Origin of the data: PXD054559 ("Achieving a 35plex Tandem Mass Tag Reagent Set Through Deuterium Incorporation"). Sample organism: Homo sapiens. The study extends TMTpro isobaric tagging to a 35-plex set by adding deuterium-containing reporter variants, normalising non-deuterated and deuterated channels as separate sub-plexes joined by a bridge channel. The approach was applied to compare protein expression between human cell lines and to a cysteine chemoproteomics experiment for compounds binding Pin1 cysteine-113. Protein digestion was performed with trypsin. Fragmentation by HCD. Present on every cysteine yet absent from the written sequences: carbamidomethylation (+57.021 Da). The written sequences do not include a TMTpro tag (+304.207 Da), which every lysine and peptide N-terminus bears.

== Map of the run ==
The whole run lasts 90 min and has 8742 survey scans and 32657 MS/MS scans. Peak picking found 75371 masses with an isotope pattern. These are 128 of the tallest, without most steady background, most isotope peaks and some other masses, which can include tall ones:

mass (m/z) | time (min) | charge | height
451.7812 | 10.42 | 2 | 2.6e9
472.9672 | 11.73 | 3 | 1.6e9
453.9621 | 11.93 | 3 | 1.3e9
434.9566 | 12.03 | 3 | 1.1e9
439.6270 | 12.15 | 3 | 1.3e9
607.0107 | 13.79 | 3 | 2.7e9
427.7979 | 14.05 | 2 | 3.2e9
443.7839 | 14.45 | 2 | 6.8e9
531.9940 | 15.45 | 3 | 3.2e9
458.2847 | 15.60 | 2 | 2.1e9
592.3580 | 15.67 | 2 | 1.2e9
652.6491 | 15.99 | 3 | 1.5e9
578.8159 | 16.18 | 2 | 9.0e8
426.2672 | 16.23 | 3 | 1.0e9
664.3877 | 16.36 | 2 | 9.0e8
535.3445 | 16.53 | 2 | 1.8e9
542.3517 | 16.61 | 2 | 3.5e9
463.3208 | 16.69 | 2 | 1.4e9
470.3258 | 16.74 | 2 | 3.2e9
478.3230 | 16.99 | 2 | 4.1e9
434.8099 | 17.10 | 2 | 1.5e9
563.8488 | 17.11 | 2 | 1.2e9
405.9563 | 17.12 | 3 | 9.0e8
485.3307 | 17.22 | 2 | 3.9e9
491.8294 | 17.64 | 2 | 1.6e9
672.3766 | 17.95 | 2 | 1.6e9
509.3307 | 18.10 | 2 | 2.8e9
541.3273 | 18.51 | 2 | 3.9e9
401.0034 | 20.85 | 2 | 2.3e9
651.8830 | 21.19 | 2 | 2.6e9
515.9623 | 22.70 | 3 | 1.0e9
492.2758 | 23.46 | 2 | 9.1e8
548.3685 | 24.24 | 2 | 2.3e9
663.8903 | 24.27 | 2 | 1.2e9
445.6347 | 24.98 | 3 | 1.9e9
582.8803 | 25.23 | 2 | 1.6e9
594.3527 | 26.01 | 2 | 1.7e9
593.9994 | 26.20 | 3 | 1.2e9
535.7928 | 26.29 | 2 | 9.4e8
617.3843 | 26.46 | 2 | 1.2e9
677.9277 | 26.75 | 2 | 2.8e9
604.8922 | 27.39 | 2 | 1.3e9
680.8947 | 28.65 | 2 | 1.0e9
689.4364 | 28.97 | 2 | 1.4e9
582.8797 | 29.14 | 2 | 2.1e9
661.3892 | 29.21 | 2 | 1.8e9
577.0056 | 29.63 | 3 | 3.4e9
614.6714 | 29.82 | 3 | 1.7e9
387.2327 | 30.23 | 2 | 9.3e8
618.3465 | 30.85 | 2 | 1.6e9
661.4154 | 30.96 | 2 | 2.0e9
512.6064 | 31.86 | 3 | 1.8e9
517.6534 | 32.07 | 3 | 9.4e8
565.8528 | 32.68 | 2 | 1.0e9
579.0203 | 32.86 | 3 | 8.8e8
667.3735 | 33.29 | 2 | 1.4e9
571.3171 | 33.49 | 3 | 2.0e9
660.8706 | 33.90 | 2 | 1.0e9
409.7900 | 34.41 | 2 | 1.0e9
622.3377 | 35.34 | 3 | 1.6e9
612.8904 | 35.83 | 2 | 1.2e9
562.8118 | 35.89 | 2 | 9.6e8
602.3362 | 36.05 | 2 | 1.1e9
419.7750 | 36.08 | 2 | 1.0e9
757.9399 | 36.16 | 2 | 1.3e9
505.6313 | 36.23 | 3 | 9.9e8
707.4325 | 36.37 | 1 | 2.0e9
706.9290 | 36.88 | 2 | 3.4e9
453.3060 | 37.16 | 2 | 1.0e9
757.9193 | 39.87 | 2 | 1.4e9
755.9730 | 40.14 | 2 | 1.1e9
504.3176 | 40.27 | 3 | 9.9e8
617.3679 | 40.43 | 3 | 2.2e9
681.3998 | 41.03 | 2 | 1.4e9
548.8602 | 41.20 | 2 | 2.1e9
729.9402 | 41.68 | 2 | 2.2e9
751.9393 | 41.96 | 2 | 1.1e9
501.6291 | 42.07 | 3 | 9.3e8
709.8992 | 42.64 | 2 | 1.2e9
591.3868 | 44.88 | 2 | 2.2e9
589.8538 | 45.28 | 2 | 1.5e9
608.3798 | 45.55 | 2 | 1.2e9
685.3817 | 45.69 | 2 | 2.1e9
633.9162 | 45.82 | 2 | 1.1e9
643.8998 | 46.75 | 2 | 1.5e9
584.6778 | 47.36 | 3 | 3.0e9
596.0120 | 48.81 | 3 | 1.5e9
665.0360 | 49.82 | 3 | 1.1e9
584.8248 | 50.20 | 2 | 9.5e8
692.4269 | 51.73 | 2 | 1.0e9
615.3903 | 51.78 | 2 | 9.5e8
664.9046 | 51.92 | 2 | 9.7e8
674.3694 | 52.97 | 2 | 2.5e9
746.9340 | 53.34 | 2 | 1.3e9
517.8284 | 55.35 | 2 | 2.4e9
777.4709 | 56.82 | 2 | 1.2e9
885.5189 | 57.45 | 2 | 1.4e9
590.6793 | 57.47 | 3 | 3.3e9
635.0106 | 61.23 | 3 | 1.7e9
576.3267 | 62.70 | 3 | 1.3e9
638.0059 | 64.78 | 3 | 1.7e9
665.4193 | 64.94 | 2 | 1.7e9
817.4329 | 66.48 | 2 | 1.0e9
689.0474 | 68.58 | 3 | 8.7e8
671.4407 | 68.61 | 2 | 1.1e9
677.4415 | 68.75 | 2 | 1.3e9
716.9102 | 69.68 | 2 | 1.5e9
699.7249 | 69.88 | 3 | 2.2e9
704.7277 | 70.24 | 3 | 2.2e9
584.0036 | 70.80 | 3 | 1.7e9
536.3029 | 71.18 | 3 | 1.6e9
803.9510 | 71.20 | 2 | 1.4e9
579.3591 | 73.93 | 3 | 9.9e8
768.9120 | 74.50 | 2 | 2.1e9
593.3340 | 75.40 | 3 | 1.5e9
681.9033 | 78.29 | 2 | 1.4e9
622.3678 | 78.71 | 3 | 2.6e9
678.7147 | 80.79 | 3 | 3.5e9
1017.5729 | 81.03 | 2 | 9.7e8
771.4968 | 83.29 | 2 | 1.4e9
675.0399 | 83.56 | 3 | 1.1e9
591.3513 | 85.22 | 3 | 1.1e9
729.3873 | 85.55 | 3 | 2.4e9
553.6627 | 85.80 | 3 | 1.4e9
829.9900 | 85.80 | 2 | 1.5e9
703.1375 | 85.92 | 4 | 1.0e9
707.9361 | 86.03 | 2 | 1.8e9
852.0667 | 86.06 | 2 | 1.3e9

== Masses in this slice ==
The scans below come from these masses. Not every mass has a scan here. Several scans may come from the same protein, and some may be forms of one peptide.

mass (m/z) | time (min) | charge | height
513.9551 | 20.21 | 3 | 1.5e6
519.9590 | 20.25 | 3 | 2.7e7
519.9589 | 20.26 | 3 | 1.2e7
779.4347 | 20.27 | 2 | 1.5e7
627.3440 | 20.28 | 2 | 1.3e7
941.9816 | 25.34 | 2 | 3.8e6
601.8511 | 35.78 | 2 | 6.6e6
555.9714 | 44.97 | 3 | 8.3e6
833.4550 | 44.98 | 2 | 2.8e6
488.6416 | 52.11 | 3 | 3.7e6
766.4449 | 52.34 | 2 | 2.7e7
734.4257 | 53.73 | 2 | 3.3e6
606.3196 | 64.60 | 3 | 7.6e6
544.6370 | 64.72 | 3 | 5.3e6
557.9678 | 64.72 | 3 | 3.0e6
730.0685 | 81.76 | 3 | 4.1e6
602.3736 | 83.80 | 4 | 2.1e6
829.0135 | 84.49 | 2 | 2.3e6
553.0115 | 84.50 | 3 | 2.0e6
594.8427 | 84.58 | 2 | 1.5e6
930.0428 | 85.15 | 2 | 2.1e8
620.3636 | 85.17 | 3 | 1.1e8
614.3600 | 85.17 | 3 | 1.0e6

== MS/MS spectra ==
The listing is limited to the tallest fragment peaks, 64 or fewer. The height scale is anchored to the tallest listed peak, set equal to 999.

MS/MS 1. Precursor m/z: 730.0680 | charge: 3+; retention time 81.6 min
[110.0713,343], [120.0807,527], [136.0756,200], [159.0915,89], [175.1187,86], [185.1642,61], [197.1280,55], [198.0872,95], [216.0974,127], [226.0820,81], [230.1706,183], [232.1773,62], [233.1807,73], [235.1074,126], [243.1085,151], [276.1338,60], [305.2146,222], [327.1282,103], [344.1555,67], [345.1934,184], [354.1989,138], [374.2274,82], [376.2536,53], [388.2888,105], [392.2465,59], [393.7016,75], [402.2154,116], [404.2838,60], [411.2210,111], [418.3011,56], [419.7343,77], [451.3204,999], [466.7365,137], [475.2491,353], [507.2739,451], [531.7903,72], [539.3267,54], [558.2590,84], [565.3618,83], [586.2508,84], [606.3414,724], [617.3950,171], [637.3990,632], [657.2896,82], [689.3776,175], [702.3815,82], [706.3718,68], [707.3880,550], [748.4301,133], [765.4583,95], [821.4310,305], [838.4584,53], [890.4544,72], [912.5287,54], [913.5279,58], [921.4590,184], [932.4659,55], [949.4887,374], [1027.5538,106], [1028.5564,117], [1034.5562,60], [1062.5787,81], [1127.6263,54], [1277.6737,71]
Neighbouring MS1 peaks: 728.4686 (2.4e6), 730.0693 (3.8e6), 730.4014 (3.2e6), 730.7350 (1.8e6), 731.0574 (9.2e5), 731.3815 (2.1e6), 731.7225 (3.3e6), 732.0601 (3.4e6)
Putative IDs:
- SDVTNQLVDFQWK	99%
Protein: COMM domain-containing protein 6 (COMMD6, Q7Z4G1)
Peak labels: 120.08 (immonium F), 159.09 (immonium W), 198.09 (int. TN-H2O), 216.10 (int. TN), 243.11 (int. NQ), 276.13 (int. FQ), 305.21 (cleaved tag), 344.16 (int. TNQ), 392.25 (b1), 451.32 (y1), 507.27 (b2), 606.34 (b3), 637.40 (y2), 689.38 (b4-H2O), 707.39 (b4), 748.43 (y3-NH3), 765.46 (y3), 821.43 (b5), 912.53 (y4), 913.53 (y4 13C), 932.47 (b6-NH3), 949.49 (b6), 1027.55 (y5), 1028.56 (y5 13C), 1062.58 (b7)

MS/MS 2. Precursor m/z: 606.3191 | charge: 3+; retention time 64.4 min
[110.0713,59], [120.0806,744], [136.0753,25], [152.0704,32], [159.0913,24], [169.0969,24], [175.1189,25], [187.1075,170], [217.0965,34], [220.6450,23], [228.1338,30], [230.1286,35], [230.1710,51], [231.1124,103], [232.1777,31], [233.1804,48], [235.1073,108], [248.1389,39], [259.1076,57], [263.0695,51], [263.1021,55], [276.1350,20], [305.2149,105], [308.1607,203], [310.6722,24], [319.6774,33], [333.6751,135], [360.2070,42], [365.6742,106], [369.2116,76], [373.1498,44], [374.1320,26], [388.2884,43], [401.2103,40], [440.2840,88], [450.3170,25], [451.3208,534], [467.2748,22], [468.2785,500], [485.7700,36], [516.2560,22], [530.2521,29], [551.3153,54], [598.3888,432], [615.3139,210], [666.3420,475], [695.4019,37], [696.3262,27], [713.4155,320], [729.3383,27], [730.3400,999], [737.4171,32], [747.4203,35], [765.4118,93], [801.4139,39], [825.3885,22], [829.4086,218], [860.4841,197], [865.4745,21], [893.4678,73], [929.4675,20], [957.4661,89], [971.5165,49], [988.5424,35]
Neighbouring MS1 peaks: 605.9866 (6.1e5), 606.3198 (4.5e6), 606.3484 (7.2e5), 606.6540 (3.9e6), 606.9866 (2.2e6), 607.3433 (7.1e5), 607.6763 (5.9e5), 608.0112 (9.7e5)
Putative IDs:
- YM[Oxidation]DVQFDFK	99%
Protein: Unconventional myosin-Ic (MYO1C, O00159)
Peak labels: 120.08 (immonium F), 136.08 (immonium Y), 228.13 (int. VQ), 235.11 (int. FD-CO), 248.14 (int. QF-CO), 263.07 (int. M[Oxidation]D), 263.10 (int. FD), 276.14 (int. QF), 305.21 (cleaved tag), 440.28 (a1), 451.32 (y1), 468.28 (b1), 485.77 (y5-H2O²⁺), 551.32 (b2-CH4SO), 598.39 (y2), 615.31 (b2), 666.34 (b3-CH4SO), 695.40 (y3-H2O), 713.42 (y3), 730.34 (b3), 765.41 (b4-CH4SO), 801.41 (a4), 829.41 (b4), 860.48 (y4), 893.47 (b5-CH4SO), 929.47 (a5), 957.47 (b5), 971.52 (y5-NH3), 988.54 (y5)

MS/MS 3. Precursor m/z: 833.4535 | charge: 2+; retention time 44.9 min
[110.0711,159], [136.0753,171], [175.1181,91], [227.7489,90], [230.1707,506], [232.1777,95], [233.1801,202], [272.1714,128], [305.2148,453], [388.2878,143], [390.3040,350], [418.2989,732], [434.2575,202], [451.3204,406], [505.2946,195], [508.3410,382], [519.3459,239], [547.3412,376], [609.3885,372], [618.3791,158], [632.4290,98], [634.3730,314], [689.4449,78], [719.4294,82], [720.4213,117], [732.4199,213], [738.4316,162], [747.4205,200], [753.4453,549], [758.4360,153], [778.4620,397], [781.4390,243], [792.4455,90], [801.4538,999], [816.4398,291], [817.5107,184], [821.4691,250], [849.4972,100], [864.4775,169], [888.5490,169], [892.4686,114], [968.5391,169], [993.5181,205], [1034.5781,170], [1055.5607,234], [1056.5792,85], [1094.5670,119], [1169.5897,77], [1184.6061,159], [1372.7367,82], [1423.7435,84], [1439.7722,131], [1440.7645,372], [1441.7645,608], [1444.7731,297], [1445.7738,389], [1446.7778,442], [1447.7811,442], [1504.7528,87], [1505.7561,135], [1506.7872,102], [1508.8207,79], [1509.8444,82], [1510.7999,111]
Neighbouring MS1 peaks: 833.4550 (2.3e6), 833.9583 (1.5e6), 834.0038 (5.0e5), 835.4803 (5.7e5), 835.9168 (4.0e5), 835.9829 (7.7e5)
Putative IDs:
- LESFM[Oxidation]ETGK	99%
Protein: Interferon-inducible double-stranded RNA-dependent protein kinase activator A (PRKRA, O75569)
Peak labels: 305.21 (cleaved tag), 390.30 (a1), 418.30 (b1), 451.32 (y1), 508.34 (y2), 519.35 (a2), 547.34 (b2), 609.39 (y3), 634.37 (b3), 720.42 (y4-H2O), 738.43 (y4), 753.45 (a4), 781.44 (b4), 801.45 (prec-CH4SO²⁺), 821.47 (y5-CH4SO), 864.48 (b5-CH4SO), 968.54 (y6-CH4SO), 993.52 (b6-CH4SO), 1094.57 (b7-CH4SO), 1184.61 (y8-CH4SO)

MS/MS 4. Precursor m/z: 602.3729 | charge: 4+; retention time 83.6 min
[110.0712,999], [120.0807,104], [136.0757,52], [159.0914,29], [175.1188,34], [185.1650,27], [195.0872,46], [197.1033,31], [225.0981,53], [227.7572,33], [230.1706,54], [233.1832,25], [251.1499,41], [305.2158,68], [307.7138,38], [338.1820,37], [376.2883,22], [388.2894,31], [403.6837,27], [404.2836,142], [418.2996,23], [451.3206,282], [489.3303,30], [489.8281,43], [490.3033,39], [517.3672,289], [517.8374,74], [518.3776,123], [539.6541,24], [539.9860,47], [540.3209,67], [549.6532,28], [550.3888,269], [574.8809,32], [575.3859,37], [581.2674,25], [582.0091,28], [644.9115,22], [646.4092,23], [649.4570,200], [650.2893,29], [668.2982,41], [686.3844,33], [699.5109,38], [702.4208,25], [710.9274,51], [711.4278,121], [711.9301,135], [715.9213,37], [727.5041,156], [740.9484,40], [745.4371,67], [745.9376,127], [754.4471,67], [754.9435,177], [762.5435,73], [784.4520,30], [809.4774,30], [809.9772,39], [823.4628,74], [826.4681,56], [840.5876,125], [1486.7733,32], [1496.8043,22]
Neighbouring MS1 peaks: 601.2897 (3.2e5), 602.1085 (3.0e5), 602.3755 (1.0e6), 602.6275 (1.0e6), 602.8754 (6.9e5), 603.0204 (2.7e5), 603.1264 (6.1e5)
Putative IDs:
- VLPILHGLGTDSHLVVK	99%
Protein: Arf-GAP with Rho-GAP domain, ANK repeat and PH domain-containing protein 1 (ARAP1, Q96P48)
Peak labels: 110.07 (immonium H), 195.09 (int. HG), 197.10 (int. SH-CO), 225.10 (int. SH), 251.15 (int. LH), 305.22 (cleaved tag), 338.18 (int. SHL), 376.29 (a1), 404.28 (b1), 451.32 (y1), 489.33 (b6²⁺), 517.37 (b2), 517.84 (b7²⁺), 550.39 (y2), 649.46 (y3), 699.51 (a4), 710.93 (b11²⁺), 727.50 (b4), 745.44 (b12-H2O²⁺), 754.45 (b12²⁺), 762.54 (y4), 840.59 (b5)

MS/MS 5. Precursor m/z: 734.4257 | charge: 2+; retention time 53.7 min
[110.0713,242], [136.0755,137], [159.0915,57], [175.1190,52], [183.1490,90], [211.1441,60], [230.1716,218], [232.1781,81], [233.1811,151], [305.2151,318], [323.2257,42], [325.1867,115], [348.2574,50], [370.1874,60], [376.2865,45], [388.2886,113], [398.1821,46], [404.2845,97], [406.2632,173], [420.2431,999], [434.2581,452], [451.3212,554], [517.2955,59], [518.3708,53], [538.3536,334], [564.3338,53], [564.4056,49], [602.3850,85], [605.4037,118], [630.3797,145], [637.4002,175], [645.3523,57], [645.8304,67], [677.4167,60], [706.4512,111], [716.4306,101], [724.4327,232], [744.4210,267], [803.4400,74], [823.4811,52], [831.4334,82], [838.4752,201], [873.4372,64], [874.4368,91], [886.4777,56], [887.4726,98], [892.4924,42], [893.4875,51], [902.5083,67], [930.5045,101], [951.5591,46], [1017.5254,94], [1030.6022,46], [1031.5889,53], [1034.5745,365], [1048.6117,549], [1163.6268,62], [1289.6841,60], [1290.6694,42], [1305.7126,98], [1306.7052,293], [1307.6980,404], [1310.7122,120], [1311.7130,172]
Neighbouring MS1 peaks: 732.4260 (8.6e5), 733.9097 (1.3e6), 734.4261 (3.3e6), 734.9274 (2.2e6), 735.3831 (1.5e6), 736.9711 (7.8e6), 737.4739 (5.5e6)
Putative IDs:
- DPLNWSK	99%
Protein: Elongator complex protein 5 (ELP5, Q8TE02)
Peak labels: 159.09 (immonium W), 183.15 (int. PL-CO), 211.14 (int. PL), 305.22 (cleaved tag), 325.19 (int. PLN), 420.24 (b1), 451.32 (y1), 517.30 (b2), 538.35 (y2), 602.39 (a3), 630.38 (b3), 716.43 (a4), 724.43 (y3), 744.42 (b4), 838.48 (y4), 902.51 (a5), 930.50 (b5), 951.56 (y5), 1017.53 (b6), 1030.60 (y6-H2O), 1031.59 (y6-NH3), 1048.61 (y6)

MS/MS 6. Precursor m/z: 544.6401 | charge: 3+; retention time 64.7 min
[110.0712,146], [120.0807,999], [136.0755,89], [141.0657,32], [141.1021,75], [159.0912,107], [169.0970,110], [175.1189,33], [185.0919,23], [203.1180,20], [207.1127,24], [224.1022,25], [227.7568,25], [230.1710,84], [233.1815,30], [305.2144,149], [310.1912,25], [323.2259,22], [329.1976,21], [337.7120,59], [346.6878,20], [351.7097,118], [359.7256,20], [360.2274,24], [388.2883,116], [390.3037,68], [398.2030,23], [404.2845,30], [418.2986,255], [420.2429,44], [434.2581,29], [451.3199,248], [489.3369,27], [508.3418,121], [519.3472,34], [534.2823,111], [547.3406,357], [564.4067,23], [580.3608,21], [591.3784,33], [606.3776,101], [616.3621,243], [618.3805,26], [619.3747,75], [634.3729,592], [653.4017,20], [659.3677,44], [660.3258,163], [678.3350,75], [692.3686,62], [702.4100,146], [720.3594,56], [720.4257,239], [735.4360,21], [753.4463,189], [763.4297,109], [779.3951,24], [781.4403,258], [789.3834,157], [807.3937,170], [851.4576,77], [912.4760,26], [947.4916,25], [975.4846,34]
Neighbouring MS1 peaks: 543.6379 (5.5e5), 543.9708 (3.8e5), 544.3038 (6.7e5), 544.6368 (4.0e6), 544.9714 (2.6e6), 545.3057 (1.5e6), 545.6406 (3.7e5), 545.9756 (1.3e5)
Relative to scan 3, the neutral mass is about 33.99 Da lighter. The peaks in common include scan 3's b1, b2, b3, b4, y1 and y2.
Putative IDs:
- LESFMET[Dehydrated]GK	75%
- LESFME[Dehydrated]TGK	15%
The fragments leave the site open.
Protein: Interferon-inducible double-stranded RNA-dependent protein kinase activator A (PRKRA, O75569)
Peak labels (first sequence): 120.08 (immonium F), 141.07 (int. T[Dehydrated]G), 305.21 (cleaved tag), 351.71 (y4-H2O²⁺), 390.30 (a1), 418.30 (b1), 451.32 (y1), 508.34 (y2), 519.35 (a2), 534.28 (y7-H2O²⁺), 547.34 (b2), 591.38 (y3), 606.38 (a3), 616.36 (b3-H2O), 634.37 (b3), 702.41 (y4-H2O), 720.43 (y4), 753.45 (a4), 763.43 (b4-H2O), 781.44 (b4), 851.46 (y5), 912.48 (b5)

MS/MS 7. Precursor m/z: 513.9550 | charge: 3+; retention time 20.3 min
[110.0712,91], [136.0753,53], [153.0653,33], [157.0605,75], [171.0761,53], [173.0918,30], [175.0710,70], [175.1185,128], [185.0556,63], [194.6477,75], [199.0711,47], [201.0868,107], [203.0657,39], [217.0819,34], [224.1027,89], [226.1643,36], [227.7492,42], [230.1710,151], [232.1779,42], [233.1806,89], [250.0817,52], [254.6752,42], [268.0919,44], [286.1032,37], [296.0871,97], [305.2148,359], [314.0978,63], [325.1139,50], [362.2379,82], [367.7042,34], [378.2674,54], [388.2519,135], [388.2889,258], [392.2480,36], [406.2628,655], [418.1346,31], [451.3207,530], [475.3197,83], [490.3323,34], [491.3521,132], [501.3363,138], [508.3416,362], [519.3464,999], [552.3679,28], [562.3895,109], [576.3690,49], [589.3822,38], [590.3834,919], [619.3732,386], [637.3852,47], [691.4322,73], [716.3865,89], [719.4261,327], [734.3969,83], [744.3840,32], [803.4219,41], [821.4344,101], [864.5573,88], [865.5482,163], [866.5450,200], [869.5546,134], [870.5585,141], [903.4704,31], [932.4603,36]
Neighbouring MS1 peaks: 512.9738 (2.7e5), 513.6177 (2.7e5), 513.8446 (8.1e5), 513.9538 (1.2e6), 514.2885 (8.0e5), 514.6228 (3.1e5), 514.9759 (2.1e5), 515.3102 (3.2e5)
Putative IDs:
- TLAESD[Dehydrated]EGK	70%
- TLAESDE[Dehydrated]GK	10%
The fragments leave the site open.
Protein: Nuclear cap-binding protein subunit 1 (NCBP1, Q09161)
Peak labels (first sequence): 157.06 (int. SD[Dehydrated]-CO), 173.09 (int. AE-CO), 185.06 (int. SD[Dehydrated]), 199.07 (int. ES-H2O), 201.09 (int. AE), 217.08 (int. ES), 226.16 (y1²⁺), 254.68 (y2²⁺), 296.09 (int. ESD[Dehydrated]-H2O), 305.21 (cleaved tag), 314.10 (int. ESD[Dehydrated]), 367.70 (y4²⁺), 378.27 (a1), 406.26 (b1), 451.32 (y1), 490.33 (y2-H2O), 491.35 (a2), 501.34 (b2-H2O), 508.34 (y2), 519.35 (b2), 562.39 (a3), 590.38 (b3), 619.37 (y3-H2O), 637.39 (y3), 691.43 (a4), 716.39 (y4-H2O), 719.43 (b4), 734.40 (y4), 803.42 (y5-H2O), 821.43 (y5), 903.47 (b6), 932.46 (y6-H2O)

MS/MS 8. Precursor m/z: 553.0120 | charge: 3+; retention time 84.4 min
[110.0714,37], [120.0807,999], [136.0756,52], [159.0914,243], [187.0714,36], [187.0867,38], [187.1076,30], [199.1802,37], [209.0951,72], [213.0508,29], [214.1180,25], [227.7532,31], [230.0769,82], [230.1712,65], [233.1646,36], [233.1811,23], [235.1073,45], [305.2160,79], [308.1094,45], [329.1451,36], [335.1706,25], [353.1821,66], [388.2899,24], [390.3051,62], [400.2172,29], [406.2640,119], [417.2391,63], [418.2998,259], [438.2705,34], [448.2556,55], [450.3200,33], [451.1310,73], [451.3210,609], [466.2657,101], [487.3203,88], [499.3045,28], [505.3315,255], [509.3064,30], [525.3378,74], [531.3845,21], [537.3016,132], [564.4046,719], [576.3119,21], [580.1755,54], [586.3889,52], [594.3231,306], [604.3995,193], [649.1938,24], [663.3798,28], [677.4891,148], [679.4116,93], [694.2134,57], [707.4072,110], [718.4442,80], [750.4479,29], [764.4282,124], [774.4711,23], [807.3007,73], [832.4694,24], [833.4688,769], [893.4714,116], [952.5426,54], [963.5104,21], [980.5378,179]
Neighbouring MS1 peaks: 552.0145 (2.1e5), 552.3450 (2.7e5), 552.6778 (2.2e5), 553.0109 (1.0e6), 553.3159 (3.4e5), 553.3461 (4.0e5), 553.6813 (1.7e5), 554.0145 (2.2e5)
Putative IDs:
- ISVNDFIIK	99%
Protein: Dihydrolipoyllysine-residue acetyltransferase component of pyruvate dehydrogenase complex, mitochondrial (DLAT, P10515)
Peak labels: 120.08 (immonium F), 187.11 (int. SV), 214.12 (int. VN), 230.08 (int. ND), 305.22 (cleaved tag), 329.15 (int. VND), 390.31 (a1), 418.30 (b1), 451.32 (y1), 487.32 (b2-H2O), 505.33 (b2), 564.40 (y2), 586.39 (b3-H2O), 604.40 (b3), 677.49 (y3), 718.44 (b4), 833.47 (b5), 952.54 (a6), 963.51 (b6-NH3), 980.54 (b6)

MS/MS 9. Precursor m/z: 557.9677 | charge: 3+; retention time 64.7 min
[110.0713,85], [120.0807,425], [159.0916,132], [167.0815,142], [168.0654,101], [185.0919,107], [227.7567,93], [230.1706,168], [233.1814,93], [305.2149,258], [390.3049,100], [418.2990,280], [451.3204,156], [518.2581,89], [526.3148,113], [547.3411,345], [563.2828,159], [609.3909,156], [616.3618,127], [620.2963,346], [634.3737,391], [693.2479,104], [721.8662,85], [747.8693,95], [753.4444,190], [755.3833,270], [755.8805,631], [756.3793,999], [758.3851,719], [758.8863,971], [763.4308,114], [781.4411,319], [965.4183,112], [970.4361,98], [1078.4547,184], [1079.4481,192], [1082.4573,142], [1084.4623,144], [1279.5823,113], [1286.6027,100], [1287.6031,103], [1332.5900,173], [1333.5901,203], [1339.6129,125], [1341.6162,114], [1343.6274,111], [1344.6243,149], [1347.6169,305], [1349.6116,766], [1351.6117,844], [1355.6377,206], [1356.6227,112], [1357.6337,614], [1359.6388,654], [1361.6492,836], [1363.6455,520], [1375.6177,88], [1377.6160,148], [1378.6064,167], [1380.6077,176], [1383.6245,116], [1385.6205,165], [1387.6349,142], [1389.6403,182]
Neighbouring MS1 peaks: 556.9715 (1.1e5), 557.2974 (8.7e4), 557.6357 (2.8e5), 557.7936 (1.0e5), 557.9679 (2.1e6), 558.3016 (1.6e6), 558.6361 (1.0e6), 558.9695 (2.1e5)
Against scan 3, this peptide measures about 5.99 Da heavier. The peaks in common include that scan's b1, b2, b3, b4, y1 and y3.
Putative IDs:
- LESFMETGK with a sodium ion in place of a proton (+21.982 Da) (unlocalised)	90%
Protein: Interferon-inducible double-stranded RNA-dependent protein kinase activator A (PRKRA, O75569)
Peak labels: 120.08 (immonium F), 305.21 (cleaved tag), 390.30 (a1), 418.30 (b1), 451.32 (y1), 547.34 (b2), 563.28 (y7²⁺), 609.39 (y3), 616.36 (b3-H2O), 634.37 (b3), 753.44 (a4), 763.43 (b4-H2O), 781.44 (b4)

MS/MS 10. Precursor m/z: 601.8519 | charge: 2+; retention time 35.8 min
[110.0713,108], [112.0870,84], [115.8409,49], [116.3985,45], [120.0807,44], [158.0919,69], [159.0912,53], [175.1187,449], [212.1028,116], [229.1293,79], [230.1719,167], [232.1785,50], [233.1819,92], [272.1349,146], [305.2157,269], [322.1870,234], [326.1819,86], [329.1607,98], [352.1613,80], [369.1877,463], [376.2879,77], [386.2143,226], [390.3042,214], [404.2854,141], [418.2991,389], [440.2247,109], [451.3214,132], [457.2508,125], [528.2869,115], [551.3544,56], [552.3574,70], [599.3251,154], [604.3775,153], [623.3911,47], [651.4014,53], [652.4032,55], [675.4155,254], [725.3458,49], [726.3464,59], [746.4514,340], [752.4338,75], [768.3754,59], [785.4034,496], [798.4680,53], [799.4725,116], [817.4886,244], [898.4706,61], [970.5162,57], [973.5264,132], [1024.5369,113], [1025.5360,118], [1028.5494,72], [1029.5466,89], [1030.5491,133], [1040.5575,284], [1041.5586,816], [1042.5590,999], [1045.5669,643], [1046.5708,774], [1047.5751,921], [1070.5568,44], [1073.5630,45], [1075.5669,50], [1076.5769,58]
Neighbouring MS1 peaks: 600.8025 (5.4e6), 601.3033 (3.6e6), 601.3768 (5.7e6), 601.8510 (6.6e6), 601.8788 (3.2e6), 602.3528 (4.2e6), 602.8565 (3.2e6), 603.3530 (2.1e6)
Putative IDs:
- IWAAAPNR	99%
Protein: Arf-GAP with Rho-GAP domain, ANK repeat and PH domain-containing protein 1 (ARAP1, Q96P48)
Peak labels: 112.09 (immonium R-NH3), 158.09 (y1-NH3), 159.09 (immonium W), 175.12 (y1), 229.13 (y4²⁺), 272.13 (y2-NH3), 305.22 (cleaved tag), 329.16 (int. WAA), 369.19 (y3-NH3), 386.21 (y3), 390.30 (a1), 418.30 (b1), 440.22 (y4-NH3), 457.25 (y4), 528.29 (y5), 599.33 (y6), 604.38 (b2), 675.42 (b3), 746.45 (b4), 768.38 (y7-NH3), 785.40 (y7), 799.47 (b5-H2O), 817.49 (b5)

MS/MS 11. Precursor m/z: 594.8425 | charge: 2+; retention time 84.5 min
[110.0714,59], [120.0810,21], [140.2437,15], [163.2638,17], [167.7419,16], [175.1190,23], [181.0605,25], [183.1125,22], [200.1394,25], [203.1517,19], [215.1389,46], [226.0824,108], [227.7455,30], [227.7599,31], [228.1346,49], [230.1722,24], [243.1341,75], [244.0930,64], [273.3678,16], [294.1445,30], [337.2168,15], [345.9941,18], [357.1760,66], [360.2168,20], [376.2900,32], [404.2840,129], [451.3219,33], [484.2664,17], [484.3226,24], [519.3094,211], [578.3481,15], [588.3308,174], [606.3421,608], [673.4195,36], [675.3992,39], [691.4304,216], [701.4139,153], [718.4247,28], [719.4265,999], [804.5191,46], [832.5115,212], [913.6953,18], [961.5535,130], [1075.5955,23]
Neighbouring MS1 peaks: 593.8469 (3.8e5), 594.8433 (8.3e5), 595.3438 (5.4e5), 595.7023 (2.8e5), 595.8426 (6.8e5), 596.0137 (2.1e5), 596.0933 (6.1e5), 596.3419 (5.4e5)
Putative IDs: no confident match

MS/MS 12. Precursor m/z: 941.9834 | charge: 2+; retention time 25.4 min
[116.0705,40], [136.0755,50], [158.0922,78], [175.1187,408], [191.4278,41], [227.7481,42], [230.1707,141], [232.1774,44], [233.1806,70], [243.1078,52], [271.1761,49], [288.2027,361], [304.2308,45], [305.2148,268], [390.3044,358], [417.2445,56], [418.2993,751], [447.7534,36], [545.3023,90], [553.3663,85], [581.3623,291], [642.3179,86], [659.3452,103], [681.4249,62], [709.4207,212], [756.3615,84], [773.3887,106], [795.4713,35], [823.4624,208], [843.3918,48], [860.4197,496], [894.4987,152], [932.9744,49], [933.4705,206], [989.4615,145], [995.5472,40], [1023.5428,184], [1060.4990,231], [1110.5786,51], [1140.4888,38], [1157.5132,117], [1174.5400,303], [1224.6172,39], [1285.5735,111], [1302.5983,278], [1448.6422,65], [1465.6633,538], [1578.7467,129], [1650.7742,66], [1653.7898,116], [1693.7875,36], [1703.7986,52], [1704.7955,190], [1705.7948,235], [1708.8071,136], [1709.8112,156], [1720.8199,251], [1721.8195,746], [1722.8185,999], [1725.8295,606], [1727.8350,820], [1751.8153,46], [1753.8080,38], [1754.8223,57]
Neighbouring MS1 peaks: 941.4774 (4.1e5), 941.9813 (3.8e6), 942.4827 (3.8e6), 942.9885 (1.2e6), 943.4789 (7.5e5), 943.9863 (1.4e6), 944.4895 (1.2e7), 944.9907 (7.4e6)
Putative IDs:
- LYQNAESNNQELR	99%
Protein: Angiogenic factor with G patch and FHA domains 1 (AGGF1, Q8N302)
Peak labels: 136.08 (immonium Y), 158.09 (y1-NH3), 175.12 (y1), 243.11 (int. QN), 271.18 (y2-NH3), 288.20 (y2), 305.21 (cleaved tag), 390.30 (a1), 417.24 (y3), 418.30 (b1), 545.30 (y4), 553.37 (a2), 581.36 (b2), 642.32 (y5-NH3), 659.35 (y5), 681.42 (a3), 709.42 (b3), 756.36 (y6-NH3), 773.39 (y6), 795.47 (a4), 823.46 (b4), 843.39 (y7-NH3), 860.42 (y7), 894.50 (b5), 932.97 (prec-H2O²⁺), 933.47 (prec-NH3²⁺), 989.46 (y8), 995.55 (a6), 1023.54 (b6), 1060.50 (y9), 1110.58 (b7), 1157.51 (y10-NH3), 1174.54 (y10), 1224.62 (b8), 1285.57 (y11-NH3), 1302.60 (y11), 1448.64 (y12-NH3), 1465.66 (y12), 1578.75 (b11-NH3)

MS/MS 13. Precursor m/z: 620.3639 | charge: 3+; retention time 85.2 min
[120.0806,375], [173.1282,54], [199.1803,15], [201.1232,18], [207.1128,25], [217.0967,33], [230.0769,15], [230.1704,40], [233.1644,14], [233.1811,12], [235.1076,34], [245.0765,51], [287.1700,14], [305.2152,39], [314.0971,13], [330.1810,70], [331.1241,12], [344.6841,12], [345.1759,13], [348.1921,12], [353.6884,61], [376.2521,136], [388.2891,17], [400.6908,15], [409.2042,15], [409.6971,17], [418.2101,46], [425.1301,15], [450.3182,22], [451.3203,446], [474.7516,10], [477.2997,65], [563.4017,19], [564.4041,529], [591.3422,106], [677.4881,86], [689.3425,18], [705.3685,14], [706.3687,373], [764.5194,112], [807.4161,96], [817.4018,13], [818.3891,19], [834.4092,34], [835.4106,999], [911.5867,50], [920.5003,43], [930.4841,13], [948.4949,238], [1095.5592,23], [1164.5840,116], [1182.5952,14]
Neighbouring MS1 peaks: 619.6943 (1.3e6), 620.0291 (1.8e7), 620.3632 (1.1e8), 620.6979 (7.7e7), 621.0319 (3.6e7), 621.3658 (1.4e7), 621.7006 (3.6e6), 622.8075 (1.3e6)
Putative IDs:
- ATNDEIFSILK	99%
Protein: Nuclear cap-binding protein subunit 1 (NCBP1, Q09161)
Peak labels: 120.08 (immonium F), 173.13 (int. SI-CO), 201.12 (int. SI), 207.11 (int. FS-CO), 217.10 (int. FS-H2O), 230.08 (int. ND), 235.11 (int. FS), 245.08 (int. DE), 305.22 (cleaved tag), 330.18 (int. IFS-H2O), 331.12 (int. TND), 348.19 (int. IFS), 376.25 (b1), 451.32 (y1), 477.30 (b2), 564.40 (y2), 591.34 (b3), 677.49 (y3), 689.34 (b4-NH3), 706.37 (b4), 764.52 (y4), 807.42 (a5), 817.40 (b5-H2O), 818.39 (b5-NH3), 835.41 (b5), 911.59 (y5), 920.50 (a6), 930.48 (b6-H2O), 948.49 (b6), 1095.56 (b7), 1164.58 (b8-H2O), 1182.60 (b8)

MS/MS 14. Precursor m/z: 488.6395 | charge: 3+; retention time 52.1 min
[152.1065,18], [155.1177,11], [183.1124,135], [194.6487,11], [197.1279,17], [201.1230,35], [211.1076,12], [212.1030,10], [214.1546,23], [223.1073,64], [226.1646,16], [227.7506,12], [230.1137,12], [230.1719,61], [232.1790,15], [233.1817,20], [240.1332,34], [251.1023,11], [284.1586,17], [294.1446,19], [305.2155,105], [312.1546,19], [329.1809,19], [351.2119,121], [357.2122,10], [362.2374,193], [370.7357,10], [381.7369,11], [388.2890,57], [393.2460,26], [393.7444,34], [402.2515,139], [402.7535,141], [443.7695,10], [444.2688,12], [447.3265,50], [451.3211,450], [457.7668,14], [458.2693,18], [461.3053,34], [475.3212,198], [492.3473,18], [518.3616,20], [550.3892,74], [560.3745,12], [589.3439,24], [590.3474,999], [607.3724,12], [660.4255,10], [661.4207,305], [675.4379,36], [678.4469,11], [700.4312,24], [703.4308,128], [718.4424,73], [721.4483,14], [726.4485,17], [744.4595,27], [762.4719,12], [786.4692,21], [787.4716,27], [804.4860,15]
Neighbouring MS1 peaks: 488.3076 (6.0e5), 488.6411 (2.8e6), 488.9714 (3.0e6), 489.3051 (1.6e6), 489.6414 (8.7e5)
Putative IDs:
- GIDLT[Dehydrated]QVK	90%
Protein: Dihydrolipoyllysine-residue acetyltransferase component of pyruvate dehydrogenase complex, mitochondrial (DLAT, P10515)
Peak labels: 197.13 (int. LT[Dehydrated]), 212.10 (int. T[Dehydrated]Q), 226.16 (y1²⁺), 294.14 (int. DLT[Dehydrated]-H2O), 305.22 (cleaved tag), 312.15 (int. DLT[Dehydrated]), 362.24 (b1), 447.33 (a2), 451.32 (y1), 475.32 (b2), 550.39 (y2), 590.35 (b3), 661.42 (y3-NH3), 675.44 (a4), 678.45 (y3), 703.43 (b4), 744.46 (y4-NH3), 786.47 (b5)

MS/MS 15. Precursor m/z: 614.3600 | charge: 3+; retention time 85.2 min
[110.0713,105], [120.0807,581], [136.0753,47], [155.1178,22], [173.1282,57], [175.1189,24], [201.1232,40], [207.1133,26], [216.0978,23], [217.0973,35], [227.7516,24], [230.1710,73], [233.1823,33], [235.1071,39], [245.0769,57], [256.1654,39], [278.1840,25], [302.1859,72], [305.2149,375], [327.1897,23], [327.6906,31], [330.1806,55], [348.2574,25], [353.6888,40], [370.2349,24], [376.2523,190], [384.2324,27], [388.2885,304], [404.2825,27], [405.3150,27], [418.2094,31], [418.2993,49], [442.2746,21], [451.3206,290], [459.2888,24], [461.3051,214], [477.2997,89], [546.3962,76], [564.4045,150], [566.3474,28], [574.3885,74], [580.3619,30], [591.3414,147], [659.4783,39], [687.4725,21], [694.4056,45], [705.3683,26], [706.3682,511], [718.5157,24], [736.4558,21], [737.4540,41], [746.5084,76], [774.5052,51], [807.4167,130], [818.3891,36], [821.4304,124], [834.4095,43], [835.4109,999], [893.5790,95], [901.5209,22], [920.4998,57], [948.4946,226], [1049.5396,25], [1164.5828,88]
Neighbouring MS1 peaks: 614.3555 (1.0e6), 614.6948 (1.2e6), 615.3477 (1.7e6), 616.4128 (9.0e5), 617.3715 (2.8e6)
Compared with scan 13, this peptide measures about 18.01 Da lighter. Shared peaks include scan 13's b1, b2, b3, b4, b5, b6, y1 and y2. Shifted by that mass: scan 13's b8 to 1164.58, y4 to 746.51, y5 to 893.58.
Putative IDs:
- ATNDEIFS[Dehydrated]ILK	80%
Protein: Nuclear cap-binding protein subunit 1 (NCBP1, Q09161), if the peptide is right
Peak labels: 120.08 (immonium F), 216.10 (int. TN), 217.10 (int. FS[Dehydrated]), 245.08 (int. DE), 305.21 (cleaved tag), 330.18 (int. IFS[Dehydrated]), 348.26 (a1), 376.25 (b1), 451.32 (y1), 459.29 (b2-H2O), 477.30 (b2), 546.40 (y2-H2O), 564.40 (y2), 591.34 (b3), 659.48 (y3-H2O), 706.37 (b4), 746.51 (y4), 807.42 (a5), 818.39 (b5-NH3), 835.41 (b5), 893.58 (y5), 920.50 (a6), 948.49 (b6), 1164.58 (b8)

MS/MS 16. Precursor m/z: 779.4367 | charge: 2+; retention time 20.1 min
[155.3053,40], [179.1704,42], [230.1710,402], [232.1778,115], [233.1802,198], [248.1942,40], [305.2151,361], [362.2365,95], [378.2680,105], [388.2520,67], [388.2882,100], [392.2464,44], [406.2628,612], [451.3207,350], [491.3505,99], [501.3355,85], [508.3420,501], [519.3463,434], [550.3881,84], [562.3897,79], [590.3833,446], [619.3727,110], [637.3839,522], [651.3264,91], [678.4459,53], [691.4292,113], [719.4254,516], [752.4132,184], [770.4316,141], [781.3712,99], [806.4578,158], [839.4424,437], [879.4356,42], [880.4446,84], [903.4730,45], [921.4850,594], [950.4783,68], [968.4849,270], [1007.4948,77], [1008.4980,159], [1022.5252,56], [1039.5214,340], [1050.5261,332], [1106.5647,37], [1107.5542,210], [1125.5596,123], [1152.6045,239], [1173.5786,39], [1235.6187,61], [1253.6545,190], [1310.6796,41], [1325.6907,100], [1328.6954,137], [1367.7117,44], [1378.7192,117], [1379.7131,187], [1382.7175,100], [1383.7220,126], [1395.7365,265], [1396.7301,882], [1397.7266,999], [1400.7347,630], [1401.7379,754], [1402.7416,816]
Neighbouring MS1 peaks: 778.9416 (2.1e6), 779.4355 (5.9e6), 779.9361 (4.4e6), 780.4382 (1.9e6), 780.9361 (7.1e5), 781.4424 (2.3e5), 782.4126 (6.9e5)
Putative IDs:
- TLAESDEGK	99%
Protein: Nuclear cap-binding protein subunit 1 (NCBP1, Q09161)
Peak labels: 305.22 (cleaved tag), 378.27 (a1), 406.26 (b1), 451.32 (y1), 491.35 (a2), 501.34 (b2-H2O), 508.34 (y2), 519.35 (b2), 562.39 (a3), 590.38 (b3), 619.37 (y3-H2O), 637.38 (y3), 691.43 (a4), 719.43 (b4), 752.41 (y4), 770.43 (prec-H2O²⁺), 806.46 (b5), 839.44 (y5), 903.47 (b6-H2O), 921.49 (b6), 950.48 (y6-H2O), 968.48 (y6), 1039.52 (y7), 1050.53 (b7), 1107.55 (b8), 1152.60 (y8)

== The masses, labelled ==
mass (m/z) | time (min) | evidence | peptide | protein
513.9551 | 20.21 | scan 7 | TLAESD[Dehydrated]EGK (site uncertain) | NCBP1
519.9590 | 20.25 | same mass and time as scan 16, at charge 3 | TLAESDEGK | NCBP1
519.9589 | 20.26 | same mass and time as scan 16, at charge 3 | TLAESDEGK | NCBP1
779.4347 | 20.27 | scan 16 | TLAESDEGK | NCBP1
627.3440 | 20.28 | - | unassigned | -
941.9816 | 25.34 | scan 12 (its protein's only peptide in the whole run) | LYQNAESNNQELR | AGGF1 (rests on one peptide)
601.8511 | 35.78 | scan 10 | IWAAAPNR | ARAP1
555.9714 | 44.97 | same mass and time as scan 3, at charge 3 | LESFM[Oxidation]ETGK | PRKRA
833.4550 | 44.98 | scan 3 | LESFM[Oxidation]ETGK | PRKRA
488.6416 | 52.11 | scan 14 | GIDLT[Dehydrated]QVK | DLAT
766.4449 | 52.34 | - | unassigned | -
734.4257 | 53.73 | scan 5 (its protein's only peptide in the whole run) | DPLNWSK | ELP5 (rests on one peptide)
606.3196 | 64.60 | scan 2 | YM[Oxidation]DVQFDFK | MYO1C
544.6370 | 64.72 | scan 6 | LESFMET[Dehydrated]GK (site uncertain) | PRKRA
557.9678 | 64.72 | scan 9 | LESFMETGK plus a sodium ion in place of a proton (+21.982 Da), site not determined | PRKRA
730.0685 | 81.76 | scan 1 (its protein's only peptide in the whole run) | SDVTNQLVDFQWK | COMMD6 (rests on one peptide)
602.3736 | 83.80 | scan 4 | VLPILHGLGTDSHLVVK | ARAP1
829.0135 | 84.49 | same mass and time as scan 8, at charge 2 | ISVNDFIIK | DLAT
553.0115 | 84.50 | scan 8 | ISVNDFIIK | DLAT
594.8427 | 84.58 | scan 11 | unassigned | -
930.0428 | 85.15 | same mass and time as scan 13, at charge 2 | ATNDEIFSILK | NCBP1
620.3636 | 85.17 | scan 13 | ATNDEIFSILK | NCBP1
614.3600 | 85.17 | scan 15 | ATNDEIFS[Dehydrated]ILK (uncertain) | NCBP1, if the peptide is right

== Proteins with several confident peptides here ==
- Scans 4 and 10: 2 peptides of Arf-GAP with Rho-GAP domain, ANK repeat and PH domain-containing protein 1 (ARAP1, Q96P48). These scans cover residues 541-548 and 1241-1257 of its 1450 residues.
- Scans 7, 13 and 16: 2 peptides of Nuclear cap-binding protein subunit 1 (NCBP1, Q09161). These scans cover residues 512-522 and 575-583 of its 790 residues. Scan 15 may belong here too.
- Scans 8 and 14: 2 peptides of Dihydrolipoyllysine-residue acetyltransferase component of pyruvate dehydrogenase complex, mitochondrial (DLAT, P10515). These scans cover residues 369-376 and 474-482 of its 647 residues.